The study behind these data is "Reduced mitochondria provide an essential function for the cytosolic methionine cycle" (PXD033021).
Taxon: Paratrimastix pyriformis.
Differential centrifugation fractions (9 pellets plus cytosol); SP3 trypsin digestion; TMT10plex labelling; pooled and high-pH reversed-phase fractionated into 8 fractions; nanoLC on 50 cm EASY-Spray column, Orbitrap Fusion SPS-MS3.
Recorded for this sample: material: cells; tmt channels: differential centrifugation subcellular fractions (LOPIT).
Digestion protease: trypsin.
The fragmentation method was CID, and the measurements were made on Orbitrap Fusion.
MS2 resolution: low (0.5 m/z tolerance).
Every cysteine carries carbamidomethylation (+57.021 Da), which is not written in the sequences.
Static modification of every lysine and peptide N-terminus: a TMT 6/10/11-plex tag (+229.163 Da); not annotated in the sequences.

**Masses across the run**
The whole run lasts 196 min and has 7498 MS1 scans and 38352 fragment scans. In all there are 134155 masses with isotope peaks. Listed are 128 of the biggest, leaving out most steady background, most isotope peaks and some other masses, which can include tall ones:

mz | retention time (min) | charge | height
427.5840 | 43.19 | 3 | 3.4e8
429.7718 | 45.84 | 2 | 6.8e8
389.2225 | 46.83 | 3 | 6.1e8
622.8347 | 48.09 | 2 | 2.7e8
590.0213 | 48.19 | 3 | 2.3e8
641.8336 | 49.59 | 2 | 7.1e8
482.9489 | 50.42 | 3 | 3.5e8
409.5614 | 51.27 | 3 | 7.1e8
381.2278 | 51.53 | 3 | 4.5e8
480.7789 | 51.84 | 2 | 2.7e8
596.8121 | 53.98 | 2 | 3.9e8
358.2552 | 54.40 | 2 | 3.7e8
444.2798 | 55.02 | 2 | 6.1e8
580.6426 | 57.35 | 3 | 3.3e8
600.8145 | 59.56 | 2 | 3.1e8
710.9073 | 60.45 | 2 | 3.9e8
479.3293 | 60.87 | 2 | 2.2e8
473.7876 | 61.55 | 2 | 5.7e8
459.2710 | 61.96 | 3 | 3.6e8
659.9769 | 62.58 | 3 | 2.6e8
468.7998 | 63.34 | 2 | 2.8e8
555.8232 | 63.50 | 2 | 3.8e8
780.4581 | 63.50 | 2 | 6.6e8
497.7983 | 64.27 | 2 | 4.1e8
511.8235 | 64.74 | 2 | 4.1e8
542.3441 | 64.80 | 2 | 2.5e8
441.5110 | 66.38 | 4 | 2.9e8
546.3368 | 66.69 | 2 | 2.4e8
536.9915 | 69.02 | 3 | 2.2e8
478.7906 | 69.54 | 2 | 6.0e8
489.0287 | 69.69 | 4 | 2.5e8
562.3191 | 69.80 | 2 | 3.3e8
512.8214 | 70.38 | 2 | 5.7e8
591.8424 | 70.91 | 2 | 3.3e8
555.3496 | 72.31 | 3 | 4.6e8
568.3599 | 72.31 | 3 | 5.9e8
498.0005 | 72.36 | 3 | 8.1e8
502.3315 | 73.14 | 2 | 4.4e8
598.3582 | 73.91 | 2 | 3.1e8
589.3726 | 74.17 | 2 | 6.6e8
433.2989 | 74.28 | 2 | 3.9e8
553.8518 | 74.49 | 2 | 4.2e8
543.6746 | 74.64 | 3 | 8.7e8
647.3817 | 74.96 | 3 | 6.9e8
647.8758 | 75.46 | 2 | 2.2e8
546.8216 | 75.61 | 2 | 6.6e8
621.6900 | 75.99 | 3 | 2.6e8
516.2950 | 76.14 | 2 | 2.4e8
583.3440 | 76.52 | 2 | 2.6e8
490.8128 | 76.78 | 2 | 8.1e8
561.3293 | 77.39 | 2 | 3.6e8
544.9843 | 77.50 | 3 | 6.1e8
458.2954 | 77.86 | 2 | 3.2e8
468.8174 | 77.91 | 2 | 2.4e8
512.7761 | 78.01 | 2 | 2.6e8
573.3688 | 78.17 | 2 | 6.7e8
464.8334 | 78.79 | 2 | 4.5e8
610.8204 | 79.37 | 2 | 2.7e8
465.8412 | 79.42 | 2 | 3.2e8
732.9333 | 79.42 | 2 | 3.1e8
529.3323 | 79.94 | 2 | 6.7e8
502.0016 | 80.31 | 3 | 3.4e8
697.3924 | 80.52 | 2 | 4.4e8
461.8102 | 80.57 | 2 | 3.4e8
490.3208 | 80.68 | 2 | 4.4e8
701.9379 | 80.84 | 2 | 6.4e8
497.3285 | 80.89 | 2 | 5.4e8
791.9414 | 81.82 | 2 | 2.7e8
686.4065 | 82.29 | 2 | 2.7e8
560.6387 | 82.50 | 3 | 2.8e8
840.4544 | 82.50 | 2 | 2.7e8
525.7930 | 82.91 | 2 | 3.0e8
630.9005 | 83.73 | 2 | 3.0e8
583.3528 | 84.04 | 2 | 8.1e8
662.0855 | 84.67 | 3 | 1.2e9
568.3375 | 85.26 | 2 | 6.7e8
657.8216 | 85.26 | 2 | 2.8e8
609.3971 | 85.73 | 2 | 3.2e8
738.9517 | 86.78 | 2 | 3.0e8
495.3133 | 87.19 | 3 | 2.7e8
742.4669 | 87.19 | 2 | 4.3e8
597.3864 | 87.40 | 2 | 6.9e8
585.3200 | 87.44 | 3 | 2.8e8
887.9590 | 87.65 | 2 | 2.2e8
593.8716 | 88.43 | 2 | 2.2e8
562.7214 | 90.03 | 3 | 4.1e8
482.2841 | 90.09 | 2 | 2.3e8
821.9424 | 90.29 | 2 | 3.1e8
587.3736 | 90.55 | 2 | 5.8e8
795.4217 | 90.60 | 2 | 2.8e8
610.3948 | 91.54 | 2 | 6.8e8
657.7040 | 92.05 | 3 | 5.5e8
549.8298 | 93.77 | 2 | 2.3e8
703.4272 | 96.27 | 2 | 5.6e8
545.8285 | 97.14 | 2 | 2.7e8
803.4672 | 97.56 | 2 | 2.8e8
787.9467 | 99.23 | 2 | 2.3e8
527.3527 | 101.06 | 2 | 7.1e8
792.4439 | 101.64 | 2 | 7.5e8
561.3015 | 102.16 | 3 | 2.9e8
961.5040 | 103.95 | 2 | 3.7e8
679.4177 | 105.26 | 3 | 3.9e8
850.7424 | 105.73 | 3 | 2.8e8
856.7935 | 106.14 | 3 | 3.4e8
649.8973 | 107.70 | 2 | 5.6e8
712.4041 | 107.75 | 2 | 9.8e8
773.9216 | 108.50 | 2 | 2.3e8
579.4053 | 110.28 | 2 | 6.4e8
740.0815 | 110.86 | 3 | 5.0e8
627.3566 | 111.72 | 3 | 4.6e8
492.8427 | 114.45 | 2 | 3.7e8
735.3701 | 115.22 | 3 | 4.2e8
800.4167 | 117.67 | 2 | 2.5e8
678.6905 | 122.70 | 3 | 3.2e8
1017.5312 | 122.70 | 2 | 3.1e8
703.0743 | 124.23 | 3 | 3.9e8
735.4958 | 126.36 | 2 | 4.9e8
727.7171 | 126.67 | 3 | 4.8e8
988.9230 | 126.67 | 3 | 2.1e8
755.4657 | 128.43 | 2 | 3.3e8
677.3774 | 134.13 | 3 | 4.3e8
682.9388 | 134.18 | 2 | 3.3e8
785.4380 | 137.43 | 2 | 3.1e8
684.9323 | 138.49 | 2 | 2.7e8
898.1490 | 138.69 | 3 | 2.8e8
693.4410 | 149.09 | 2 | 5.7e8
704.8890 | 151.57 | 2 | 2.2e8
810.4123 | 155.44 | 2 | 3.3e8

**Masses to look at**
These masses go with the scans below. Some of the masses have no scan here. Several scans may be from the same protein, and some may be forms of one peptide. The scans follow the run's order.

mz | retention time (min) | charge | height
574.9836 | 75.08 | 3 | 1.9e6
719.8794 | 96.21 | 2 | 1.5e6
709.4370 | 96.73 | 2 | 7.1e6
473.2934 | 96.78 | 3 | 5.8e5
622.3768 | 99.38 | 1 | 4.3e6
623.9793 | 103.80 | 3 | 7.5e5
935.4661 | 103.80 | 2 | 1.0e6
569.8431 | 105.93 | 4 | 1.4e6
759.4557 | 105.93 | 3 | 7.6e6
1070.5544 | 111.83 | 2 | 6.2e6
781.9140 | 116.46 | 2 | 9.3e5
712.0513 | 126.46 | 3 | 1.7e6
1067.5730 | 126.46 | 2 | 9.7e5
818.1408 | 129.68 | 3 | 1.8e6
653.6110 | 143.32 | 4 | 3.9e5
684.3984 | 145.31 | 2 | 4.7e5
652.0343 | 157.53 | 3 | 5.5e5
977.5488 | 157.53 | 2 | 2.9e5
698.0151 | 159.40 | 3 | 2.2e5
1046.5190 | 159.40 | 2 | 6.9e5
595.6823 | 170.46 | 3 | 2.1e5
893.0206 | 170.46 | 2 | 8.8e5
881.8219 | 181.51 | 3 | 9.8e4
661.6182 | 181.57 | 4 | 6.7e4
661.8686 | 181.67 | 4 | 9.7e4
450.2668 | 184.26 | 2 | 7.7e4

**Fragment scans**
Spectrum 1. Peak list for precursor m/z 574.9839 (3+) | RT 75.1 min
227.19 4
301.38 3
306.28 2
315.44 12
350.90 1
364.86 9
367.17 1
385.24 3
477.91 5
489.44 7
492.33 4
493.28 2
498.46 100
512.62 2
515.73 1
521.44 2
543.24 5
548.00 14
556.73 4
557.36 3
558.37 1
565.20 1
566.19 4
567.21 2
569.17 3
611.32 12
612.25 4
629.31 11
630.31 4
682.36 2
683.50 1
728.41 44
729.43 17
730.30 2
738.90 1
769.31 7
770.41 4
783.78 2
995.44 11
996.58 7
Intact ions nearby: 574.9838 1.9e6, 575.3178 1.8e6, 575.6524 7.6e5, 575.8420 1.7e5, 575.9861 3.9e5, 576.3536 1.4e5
Leading candidate: VYHVPESAPPLER (99%)
Protein: Transmembrane amino acid transporter (PAPYR_2274, A0ABQ8UQY4)
Fragment annotation: 498.46 = y9^2, 728.41 = b4, 729.43 = b4 M+1, 548.00 = y10^2 or b8-H2O^2, 315.44 = b3^2, 611.32 = y5, 629.31 = b3, 995.44 = y9, 364.86 = b4^2, 769.31 = y7, 996.58 = y9 M+1, 477.91 = b6^2, 556.73 = b8^2, 770.41 = y7 M+1, 612.25 = y5 M+1, 630.31 = b3 M+1, 492.33 = b2, 569.17 = precursor-H2O^3, 385.24 = y7^2, 682.36 = y6

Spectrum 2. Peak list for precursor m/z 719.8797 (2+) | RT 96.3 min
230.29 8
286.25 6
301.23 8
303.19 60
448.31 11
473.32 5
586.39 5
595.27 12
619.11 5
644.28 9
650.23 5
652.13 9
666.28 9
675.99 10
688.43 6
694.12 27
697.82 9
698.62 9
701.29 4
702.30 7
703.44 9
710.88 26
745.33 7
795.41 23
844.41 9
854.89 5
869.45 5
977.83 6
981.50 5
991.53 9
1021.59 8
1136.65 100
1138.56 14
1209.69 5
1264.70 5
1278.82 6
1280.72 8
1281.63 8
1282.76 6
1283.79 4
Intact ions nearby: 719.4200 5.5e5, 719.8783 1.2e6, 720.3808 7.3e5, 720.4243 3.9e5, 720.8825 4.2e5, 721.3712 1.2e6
Leading candidate: AFFVTPEDQR (99%)
Protein: Transcription initiation factor TFIID component TAF4 C-terminal domain-containing protein (PAPYR_1058, A0ABQ8UVJ0)
Fragment annotation: 1136.65 = b8, 303.19 = y2, 710.88 = precursor-H2O^2, 795.41 = b5, 1138.56 = y9, 595.27 = b3, 448.31 = b2, 991.53 = y8, 844.41 = y7, 644.28 = y5, 666.28 = a4, 301.23 = b1, 1021.59 = b7, 745.33 = y6, 286.25 = y2-NH3, 1264.70 = b9

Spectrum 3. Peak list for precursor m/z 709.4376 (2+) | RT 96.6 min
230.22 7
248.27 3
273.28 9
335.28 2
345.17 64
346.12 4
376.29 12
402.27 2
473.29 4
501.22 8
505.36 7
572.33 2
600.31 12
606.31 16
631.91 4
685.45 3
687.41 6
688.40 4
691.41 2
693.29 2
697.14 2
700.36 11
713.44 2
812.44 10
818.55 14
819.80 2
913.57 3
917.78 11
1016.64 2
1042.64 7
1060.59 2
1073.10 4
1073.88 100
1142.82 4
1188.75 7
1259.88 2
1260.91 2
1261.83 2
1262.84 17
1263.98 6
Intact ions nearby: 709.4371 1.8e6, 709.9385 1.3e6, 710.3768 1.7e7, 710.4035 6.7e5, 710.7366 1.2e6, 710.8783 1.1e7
Leading candidate: N(deam)GVVLVTEK (99%)
Protein: Proteasome subunit alpha type (PAPYR_948, A0ABQ8UUW4)
Fragment annotation: 1073.88 = y8, 345.17 = b1, 606.31 = y3, 818.55 = y5, 376.29 = y1, 600.31 = b4, 700.36 = precursor-H2O^2, 917.78 = y6, 812.44 = b6, 501.22 = b3, 1042.64 = b8, 505.36 = y2, 687.41 = y4-H2O, 473.29 = a3, 685.45 = a5, 913.57 = b7, 1016.64 = y7, 713.44 = b5, 402.27 = b2

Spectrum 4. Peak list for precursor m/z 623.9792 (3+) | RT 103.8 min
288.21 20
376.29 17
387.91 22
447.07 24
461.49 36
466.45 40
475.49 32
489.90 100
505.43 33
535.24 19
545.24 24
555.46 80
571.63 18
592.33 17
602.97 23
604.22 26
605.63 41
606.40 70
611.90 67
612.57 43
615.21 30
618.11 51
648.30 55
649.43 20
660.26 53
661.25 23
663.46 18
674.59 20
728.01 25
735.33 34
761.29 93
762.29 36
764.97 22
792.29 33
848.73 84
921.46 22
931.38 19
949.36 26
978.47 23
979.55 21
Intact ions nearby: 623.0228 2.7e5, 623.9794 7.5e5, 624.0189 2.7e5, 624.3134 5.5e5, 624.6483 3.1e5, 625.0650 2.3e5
Leading candidate: ASFLSGEGMTDEQLR (99%)
Protein: Calcineurin B (PAPYR_3529, A0ABQ8UNT1)
Fragment annotation: 489.90 = b8^2, 761.29 = y6, 848.73 = b14^2, 555.46 = b9^2, 611.90 = y11^2, 648.30 = b4, 660.26 = y5, 618.11 = precursor-H2O^3, 605.63 = b10^2, 762.29 = y6 M+1, 461.49 = b7^2, 735.33 = b5, 792.29 = b6 or b13^2, 475.49 = y8^2, 949.36 = y8, 728.01 = b12^2, 545.24 = y4, 447.07 = y7^2, 661.25 = y5 M+1, 978.47 = b8, 921.46 = b7, 288.21 = y2, 649.43 = b4 M+1, 535.24 = b3, 931.38 = y8-H2O, 663.46 = b11^2

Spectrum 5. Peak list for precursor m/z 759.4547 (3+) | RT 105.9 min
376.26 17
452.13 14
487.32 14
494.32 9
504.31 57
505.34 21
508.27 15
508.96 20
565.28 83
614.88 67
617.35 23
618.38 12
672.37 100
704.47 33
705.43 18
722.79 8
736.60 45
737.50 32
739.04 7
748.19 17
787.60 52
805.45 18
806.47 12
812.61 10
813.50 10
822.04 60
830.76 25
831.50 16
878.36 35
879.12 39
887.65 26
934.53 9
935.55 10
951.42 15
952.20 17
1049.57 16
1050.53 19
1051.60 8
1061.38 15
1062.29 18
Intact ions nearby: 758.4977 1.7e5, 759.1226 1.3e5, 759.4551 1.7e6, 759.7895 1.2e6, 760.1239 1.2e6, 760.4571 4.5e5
Leading candidate: KMPSILVDETSIQK (99%)
Protein: Proteasome subunit alpha type (PAPYR_948, A0ABQ8UUW4)
Fragment annotation: 672.37 = b8^2, 614.88 = b7^2, 504.31 = y2, 736.60 = b9^2, 704.47 = y4, 830.76 = b11^2, 617.35 = y3, 505.34 = y2 M+1, 805.45 = y5, 705.43 = y4 M+1, 376.26 = y1, 1049.57 = y7, 951.42 = b13^2, 508.27 = b5^2, 487.32 = y2-NH3, 806.47 = y5 M+1, 618.38 = y3 M+1, 934.53 = y6

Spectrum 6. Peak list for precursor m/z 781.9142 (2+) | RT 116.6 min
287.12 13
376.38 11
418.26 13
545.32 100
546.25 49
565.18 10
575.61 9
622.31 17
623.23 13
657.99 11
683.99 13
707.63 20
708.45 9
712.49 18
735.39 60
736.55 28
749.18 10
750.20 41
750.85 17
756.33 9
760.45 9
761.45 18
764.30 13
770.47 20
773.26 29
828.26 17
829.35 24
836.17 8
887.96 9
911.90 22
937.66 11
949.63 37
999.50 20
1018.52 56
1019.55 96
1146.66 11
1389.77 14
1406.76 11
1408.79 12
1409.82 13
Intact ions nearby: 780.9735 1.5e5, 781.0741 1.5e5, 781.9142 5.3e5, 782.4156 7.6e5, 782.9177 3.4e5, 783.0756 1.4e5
Leading candidate: GMFGLPADGLAER (99%)
Protein: ZZ-type domain-containing protein (PAPYR_4096, A0ABQ8UQT6)
Fragment annotation: 545.32 = y5, 735.39 = b5, 1018.52 = b8, 546.25 = y5 M+1, 736.55 = b5 M+1, 622.31 = b4, 418.26 = b2, 287.12 = b1 or y2-NH3, 565.18 = b3

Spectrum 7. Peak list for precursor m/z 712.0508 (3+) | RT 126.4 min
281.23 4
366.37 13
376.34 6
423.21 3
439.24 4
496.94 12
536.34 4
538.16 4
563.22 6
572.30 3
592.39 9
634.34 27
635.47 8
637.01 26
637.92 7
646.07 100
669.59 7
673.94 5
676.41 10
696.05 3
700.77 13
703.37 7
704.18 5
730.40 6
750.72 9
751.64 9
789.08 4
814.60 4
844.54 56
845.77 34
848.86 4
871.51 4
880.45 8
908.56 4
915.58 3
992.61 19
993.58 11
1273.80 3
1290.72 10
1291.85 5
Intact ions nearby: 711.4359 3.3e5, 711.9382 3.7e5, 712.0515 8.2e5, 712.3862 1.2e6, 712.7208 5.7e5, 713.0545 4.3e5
Leading candidate: AGYIPLPSNPDLEVTYR (90%)
Protein: Transmembrane amino acid transporter (PAPYR_2274, A0ABQ8UQY4)
Fragment annotation: 646.07 = y11^2, 844.54 = b6, 634.34 = b4, 637.01 = y11-H2O^2, 992.61 = y8, 366.37 = b5^2, 496.94 = y8^2, 993.58 = y8 M+1, 1290.72 = y11, 750.72 = y13^2, 635.47 = b4 M+1, 880.45 = y15-NH3^2 or y15-H2O^2, 1291.85 = y11 M+1, 439.24 = y3, 538.16 = y4, 908.56 = y16-H2O^2

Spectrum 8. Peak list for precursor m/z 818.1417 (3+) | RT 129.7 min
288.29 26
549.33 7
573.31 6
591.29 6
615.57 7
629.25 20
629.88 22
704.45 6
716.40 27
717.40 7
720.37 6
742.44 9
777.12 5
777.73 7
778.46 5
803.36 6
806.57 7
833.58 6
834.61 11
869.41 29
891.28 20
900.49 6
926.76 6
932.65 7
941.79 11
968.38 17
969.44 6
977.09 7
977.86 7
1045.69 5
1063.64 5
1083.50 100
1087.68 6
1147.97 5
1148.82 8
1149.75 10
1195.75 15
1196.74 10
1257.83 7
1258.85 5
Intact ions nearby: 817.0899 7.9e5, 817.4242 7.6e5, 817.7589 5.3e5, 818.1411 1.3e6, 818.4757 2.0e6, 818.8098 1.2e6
Leading candidate: ELEDALKPEALITAPDLR (99%)
Protein: ZZ-type domain-containing protein (PAPYR_4096, A0ABQ8UQT6)
Fragment annotation: 1083.50 = b16^2, 869.41 = y14^2, 716.40 = b4, 288.29 = y2, 629.25 = b7^2, 891.28 = b12^2, 968.38 = b14-H2O^2, 1195.75 = y11, 941.79 = b13^2, 834.61 = b11^2, 1196.74 = y11 M+1, 742.44 = b9^2, 932.65 = b13-H2O^2, 977.09 = b14^2, 717.40 = b4 M+1, 1257.83 = b7, 926.76 = y15^2, 833.58 = y13^2, 573.31 = a3, 900.49 = b6, 777.12 = y12^2, 1258.85 = b7 M+1

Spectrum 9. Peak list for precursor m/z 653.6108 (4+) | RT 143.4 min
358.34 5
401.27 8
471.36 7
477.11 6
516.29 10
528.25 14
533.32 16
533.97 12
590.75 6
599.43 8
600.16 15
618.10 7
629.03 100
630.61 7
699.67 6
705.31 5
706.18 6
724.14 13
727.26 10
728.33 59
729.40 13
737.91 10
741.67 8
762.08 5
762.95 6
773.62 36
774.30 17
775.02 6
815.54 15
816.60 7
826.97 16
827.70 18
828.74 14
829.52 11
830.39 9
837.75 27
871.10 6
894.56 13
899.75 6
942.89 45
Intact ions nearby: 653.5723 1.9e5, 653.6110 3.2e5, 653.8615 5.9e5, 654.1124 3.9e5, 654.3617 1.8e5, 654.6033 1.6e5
Leading candidate: GALGEAPIQVEHDLHWLDLLR (99%)
Protein: Fungal-type protein kinase domain-containing protein (PAPYR_11700, A0ABQ8U371)
Fragment annotation: 629.03 = y15^3, 728.33 = b6, 942.89 = y15^2, 773.62 = y12^2, 837.75 = y13^2, 774.30 = b13^2, 533.32 = y8^2, 815.54 = y6, 528.25 = b4, 724.14 = y11^2, 729.40 = b6 M+1, 516.29 = y4, 737.91 = b18^3, 401.27 = y3, 471.36 = b3, 816.60 = y6 M+1

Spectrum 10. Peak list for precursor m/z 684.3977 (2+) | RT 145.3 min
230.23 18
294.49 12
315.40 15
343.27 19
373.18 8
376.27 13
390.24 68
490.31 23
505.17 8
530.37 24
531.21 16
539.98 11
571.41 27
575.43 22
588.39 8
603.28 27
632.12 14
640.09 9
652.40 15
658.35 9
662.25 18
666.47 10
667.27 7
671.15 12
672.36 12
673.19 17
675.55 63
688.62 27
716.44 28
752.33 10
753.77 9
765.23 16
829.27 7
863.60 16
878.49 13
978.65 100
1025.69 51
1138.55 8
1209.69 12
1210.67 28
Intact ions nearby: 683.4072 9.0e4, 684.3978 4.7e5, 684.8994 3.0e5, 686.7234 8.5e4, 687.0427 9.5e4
Leading candidate: IFLLFDTNR (99%)
Protein: Calcineurin B (PAPYR_3529, A0ABQ8UNT1)
Fragment annotation: 978.65 = b6, 390.24 = y3, 675.55 = precursor-H2O^2, 1025.69 = y8, 716.44 = b4, 603.28 = b3, 490.31 = b2, 575.43 = a3, 343.27 = b1, 863.60 = b5, 315.40 = a1, 652.40 = y5, 878.49 = y7, 505.17 = y4, 373.18 = y3-NH3

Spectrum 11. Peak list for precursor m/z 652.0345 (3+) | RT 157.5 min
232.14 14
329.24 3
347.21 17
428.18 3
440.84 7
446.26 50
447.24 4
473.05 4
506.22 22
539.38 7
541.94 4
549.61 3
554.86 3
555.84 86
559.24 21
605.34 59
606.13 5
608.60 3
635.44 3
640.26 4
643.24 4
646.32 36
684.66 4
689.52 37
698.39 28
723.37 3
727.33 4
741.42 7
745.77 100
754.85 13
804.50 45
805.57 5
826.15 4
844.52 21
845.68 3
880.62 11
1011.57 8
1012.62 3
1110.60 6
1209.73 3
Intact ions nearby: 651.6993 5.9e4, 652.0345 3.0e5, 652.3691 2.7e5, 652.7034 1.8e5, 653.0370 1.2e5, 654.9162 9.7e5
Leading candidate: IPVPDEMVVVSLVDGR (99%)
Protein: ZZ-type domain-containing protein (PAPYR_4096, A0ABQ8UQT6)
Fragment annotation: 745.77 = b12-H2O^2, 555.84 = b8^2, 605.34 = b9^2, 446.26 = y4, 804.50 = b13^2, 689.52 = b11-H2O^2, 698.39 = b11^2, 506.22 = b7^2, 559.24 = y5, 844.52 = y8, 347.21 = y3, 232.14 = y2, 754.85 = b12^2, 880.62 = b6, 1011.57 = b7, 539.38 = b3, 1110.60 = b8, 447.24 = y4 M+1, 1012.62 = b7 M+1, 1209.73 = b9, 845.68 = y8 M+1, 329.24 = y3-H2O, 428.18 = y4-H2O

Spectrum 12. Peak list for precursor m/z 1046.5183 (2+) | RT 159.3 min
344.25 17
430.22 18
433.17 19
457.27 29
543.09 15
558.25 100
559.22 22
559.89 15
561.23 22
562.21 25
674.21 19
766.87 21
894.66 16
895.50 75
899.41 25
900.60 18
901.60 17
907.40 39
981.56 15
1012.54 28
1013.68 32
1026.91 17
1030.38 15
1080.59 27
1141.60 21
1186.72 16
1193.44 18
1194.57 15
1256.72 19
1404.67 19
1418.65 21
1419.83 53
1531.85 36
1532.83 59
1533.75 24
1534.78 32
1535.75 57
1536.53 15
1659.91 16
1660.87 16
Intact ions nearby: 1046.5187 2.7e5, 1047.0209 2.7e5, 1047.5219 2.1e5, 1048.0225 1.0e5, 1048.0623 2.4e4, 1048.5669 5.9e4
Leading candidate: NLTPDEIQDYLQEGDI (99%)
Protein: Proteasome subunit alpha type (PAPYR_948, A0ABQ8UUW4)
Fragment annotation: 558.25 = b3, 1531.85 = b11, 1534.78 = y13, 457.27 = b2, 1012.54 = b7, 1080.59 = y9, 899.41 = b6, 561.23 = y5, 559.22 = b3 M+1, 1418.65 = b10, 433.17 = y4, 674.21 = y6, 900.60 = b6 M+1, 1193.44 = y10, 344.25 = b1, 1659.91 = b12, 1660.87 = b12 M+1, 1194.57 = y10 M+1

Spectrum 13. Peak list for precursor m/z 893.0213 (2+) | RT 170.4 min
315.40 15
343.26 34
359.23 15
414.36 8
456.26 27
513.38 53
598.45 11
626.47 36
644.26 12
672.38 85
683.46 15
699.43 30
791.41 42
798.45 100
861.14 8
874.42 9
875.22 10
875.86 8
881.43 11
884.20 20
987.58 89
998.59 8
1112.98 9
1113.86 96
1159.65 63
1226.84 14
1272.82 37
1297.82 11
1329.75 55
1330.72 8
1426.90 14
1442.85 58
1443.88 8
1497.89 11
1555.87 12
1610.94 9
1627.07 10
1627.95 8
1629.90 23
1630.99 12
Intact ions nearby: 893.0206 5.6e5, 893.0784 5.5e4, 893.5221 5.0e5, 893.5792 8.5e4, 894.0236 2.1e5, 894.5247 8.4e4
Leading candidate: LLGIGDLSDLAEALR (99%)
Protein: ZZ-type domain-containing protein (PAPYR_4096, A0ABQ8UQT6)
Fragment annotation: 798.45 = b6, 1113.86 = b9, 987.58 = y9, 672.38 = y6, 1159.65 = y11, 1442.85 = y14, 1329.75 = y13, 513.38 = b3, 1272.82 = y12, 626.47 = b4, 343.26 = b1, 456.26 = b2, 884.20 = precursor-H2O^2, 359.23 = y3, 315.40 = a1, 683.46 = b5, 1426.90 = b12, 1226.84 = b10, 598.45 = a4, 1297.82 = b11, 1497.89 = b13, 1610.94 = b14, 874.42 = y8, 1443.88 = y14 M+1, 1330.72 = y13 M+1, 998.59 = b8

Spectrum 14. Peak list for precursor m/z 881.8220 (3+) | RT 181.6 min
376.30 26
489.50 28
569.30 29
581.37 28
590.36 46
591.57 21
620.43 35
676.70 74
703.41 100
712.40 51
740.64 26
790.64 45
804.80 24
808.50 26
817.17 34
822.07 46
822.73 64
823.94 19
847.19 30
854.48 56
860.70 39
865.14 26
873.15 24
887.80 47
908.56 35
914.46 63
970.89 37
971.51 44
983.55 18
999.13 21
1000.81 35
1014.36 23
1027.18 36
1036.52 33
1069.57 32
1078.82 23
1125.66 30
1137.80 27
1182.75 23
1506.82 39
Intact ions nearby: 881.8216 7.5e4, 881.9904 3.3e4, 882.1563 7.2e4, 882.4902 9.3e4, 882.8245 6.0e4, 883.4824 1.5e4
Leading candidate: FNPDM(ox)DIEDAIHIAILTLK (99%)
Protein: Proteasome subunit alpha type (PAPYR_948, A0ABQ8UUW4)
Fragment annotation: 703.41 = b4 or y4, 822.73 = b12^2, 914.46 = b14^2, 887.80 = y6, 590.36 = y3, 1506.82 = b11, 970.89 = b15^2 or y15^2, 1000.81 = y7, 489.50 = y2, 1137.80 = y8, 376.30 = y1

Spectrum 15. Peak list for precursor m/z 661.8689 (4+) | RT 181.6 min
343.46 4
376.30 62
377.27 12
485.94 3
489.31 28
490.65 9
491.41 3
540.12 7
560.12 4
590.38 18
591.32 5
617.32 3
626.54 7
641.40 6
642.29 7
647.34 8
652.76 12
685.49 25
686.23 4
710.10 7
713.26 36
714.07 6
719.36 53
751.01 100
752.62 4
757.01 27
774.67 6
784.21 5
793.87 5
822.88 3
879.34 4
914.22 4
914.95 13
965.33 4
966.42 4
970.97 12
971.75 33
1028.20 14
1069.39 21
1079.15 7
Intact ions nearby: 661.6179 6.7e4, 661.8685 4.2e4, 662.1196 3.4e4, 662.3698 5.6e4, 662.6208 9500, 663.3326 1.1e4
Leading candidate: FNPDM(ox)DIEDAIHIAILTLK as its M+1 isotope (90%) or FN(deam)PDM(ox)DIEDAIHIAILTLK (10%)
Protein: Proteasome subunit alpha type (PAPYR_948, A0ABQ8UUW4)
Fragment annotation, taking the likeliest candidate: 376.30 = y1, 719.36 = y11^2, 489.31 = y2, 685.49 = y4-H2O or b4-H2O, 1069.39 = b17-H2O^2 or b17-NH3^2, 590.38 = y3, 652.76 = b9-H2O^2 or y10-H2O^2, 970.97 = b15^2 or y15^2, 591.32 = y3 M+1, 965.33 = b6

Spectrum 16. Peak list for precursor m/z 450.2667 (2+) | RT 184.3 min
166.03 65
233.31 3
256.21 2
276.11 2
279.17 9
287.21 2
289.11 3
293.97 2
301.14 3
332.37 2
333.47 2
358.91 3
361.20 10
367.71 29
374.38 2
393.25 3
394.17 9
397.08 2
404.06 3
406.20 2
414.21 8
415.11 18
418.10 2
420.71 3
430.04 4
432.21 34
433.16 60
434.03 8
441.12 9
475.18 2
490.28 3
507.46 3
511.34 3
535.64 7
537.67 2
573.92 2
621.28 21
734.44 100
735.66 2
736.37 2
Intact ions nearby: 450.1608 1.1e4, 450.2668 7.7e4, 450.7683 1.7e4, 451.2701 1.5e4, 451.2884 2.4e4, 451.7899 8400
Leading candidate: no confident match

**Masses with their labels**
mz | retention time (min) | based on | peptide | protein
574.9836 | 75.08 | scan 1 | VYHVPESAPPLER | Transmembrane amino acid transporter (A0ABQ8UQY4)
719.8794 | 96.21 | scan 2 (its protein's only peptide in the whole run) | AFFVTPEDQR | Transcription initiation factor TFIID component TAF4 C-terminal domain-containing protein (A0ABQ8UVJ0) (rests on one peptide)
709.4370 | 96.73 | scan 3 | N(deam)GVVLVTEK | Proteasome subunit alpha type (A0ABQ8UUW4)
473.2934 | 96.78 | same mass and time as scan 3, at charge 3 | N(deam)GVVLVTEK | Proteasome subunit alpha type (A0ABQ8UUW4)
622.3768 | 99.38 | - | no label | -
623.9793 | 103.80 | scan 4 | ASFLSGEGMTDEQLR | Calcineurin B (A0ABQ8UNT1)
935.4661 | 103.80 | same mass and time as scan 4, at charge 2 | ASFLSGEGMTDEQLR | Calcineurin B (A0ABQ8UNT1)
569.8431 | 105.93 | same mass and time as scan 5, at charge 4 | KMPSILVDETSIQK | Proteasome subunit alpha type (A0ABQ8UUW4)
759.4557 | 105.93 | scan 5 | KMPSILVDETSIQK | Proteasome subunit alpha type (A0ABQ8UUW4)
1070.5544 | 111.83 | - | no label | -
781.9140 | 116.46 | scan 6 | GMFGLPADGLAER | ZZ-type domain-containing protein (A0ABQ8UQT6)
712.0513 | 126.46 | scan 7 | AGYIPLPSNPDLEVTYR | Transmembrane amino acid transporter (A0ABQ8UQY4)
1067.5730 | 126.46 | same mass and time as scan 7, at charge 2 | AGYIPLPSNPDLEVTYR | Transmembrane amino acid transporter (A0ABQ8UQY4)
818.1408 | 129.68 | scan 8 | ELEDALKPEALITAPDLR | ZZ-type domain-containing protein (A0ABQ8UQT6)
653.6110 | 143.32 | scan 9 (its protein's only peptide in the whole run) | GALGEAPIQVEHDLHWLDLLR | Fungal-type protein kinase domain-containing protein (A0ABQ8U371) (rests on one peptide)
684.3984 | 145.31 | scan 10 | IFLLFDTNR | Calcineurin B (A0ABQ8UNT1)
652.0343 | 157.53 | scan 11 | IPVPDEMVVVSLVDGR | ZZ-type domain-containing protein (A0ABQ8UQT6)
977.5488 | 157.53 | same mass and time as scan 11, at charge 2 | IPVPDEMVVVSLVDGR | ZZ-type domain-containing protein (A0ABQ8UQT6)
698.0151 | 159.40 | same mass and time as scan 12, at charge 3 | NLTPDEIQDYLQEGDI | Proteasome subunit alpha type (A0ABQ8UUW4)
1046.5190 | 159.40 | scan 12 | NLTPDEIQDYLQEGDI | Proteasome subunit alpha type (A0ABQ8UUW4)
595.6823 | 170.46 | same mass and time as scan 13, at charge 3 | LLGIGDLSDLAEALR | ZZ-type domain-containing protein (A0ABQ8UQT6)
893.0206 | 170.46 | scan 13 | LLGIGDLSDLAEALR | ZZ-type domain-containing protein (A0ABQ8UQT6)
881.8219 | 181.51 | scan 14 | FNPDM(ox)DIEDAIHIAILTLK | Proteasome subunit alpha type (A0ABQ8UUW4)
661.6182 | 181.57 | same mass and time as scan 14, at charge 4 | FNPDM(ox)DIEDAIHIAILTLK | Proteasome subunit alpha type (A0ABQ8UUW4)
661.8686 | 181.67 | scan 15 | FNPDM(ox)DIEDAIHIAILTLK as its M+1 isotope | Proteasome subunit alpha type (A0ABQ8UUW4)
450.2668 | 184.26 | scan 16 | no label | -

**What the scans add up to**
- Scans 1 and 7: 2 peptides of Transmembrane amino acid transporter (PAPYR_2274, A0ABQ8UQY4). These scans cover residues 417-433 and 486-498 of its 718 residues.
- Scans 3, 5, 12, 14 and 15: 4 peptides of Proteasome subunit alpha type (PAPYR_948, A0ABQ8UUW4). These scans cover residues 42-64, 179-197 and 222-237 of its 237 residues.
- Scans 4 and 10: 2 peptides of Calcineurin B (PAPYR_3529, A0ABQ8UNT1). These scans cover residues 164-172 and 224-238 of its 296 residues.
- Scans 6, 8, 11 and 13: 4 peptides of ZZ-type domain-containing protein (PAPYR_4096, A0ABQ8UQT6). These scans cover residues 97-129, 489-501 and 531-546 of its 734 residues.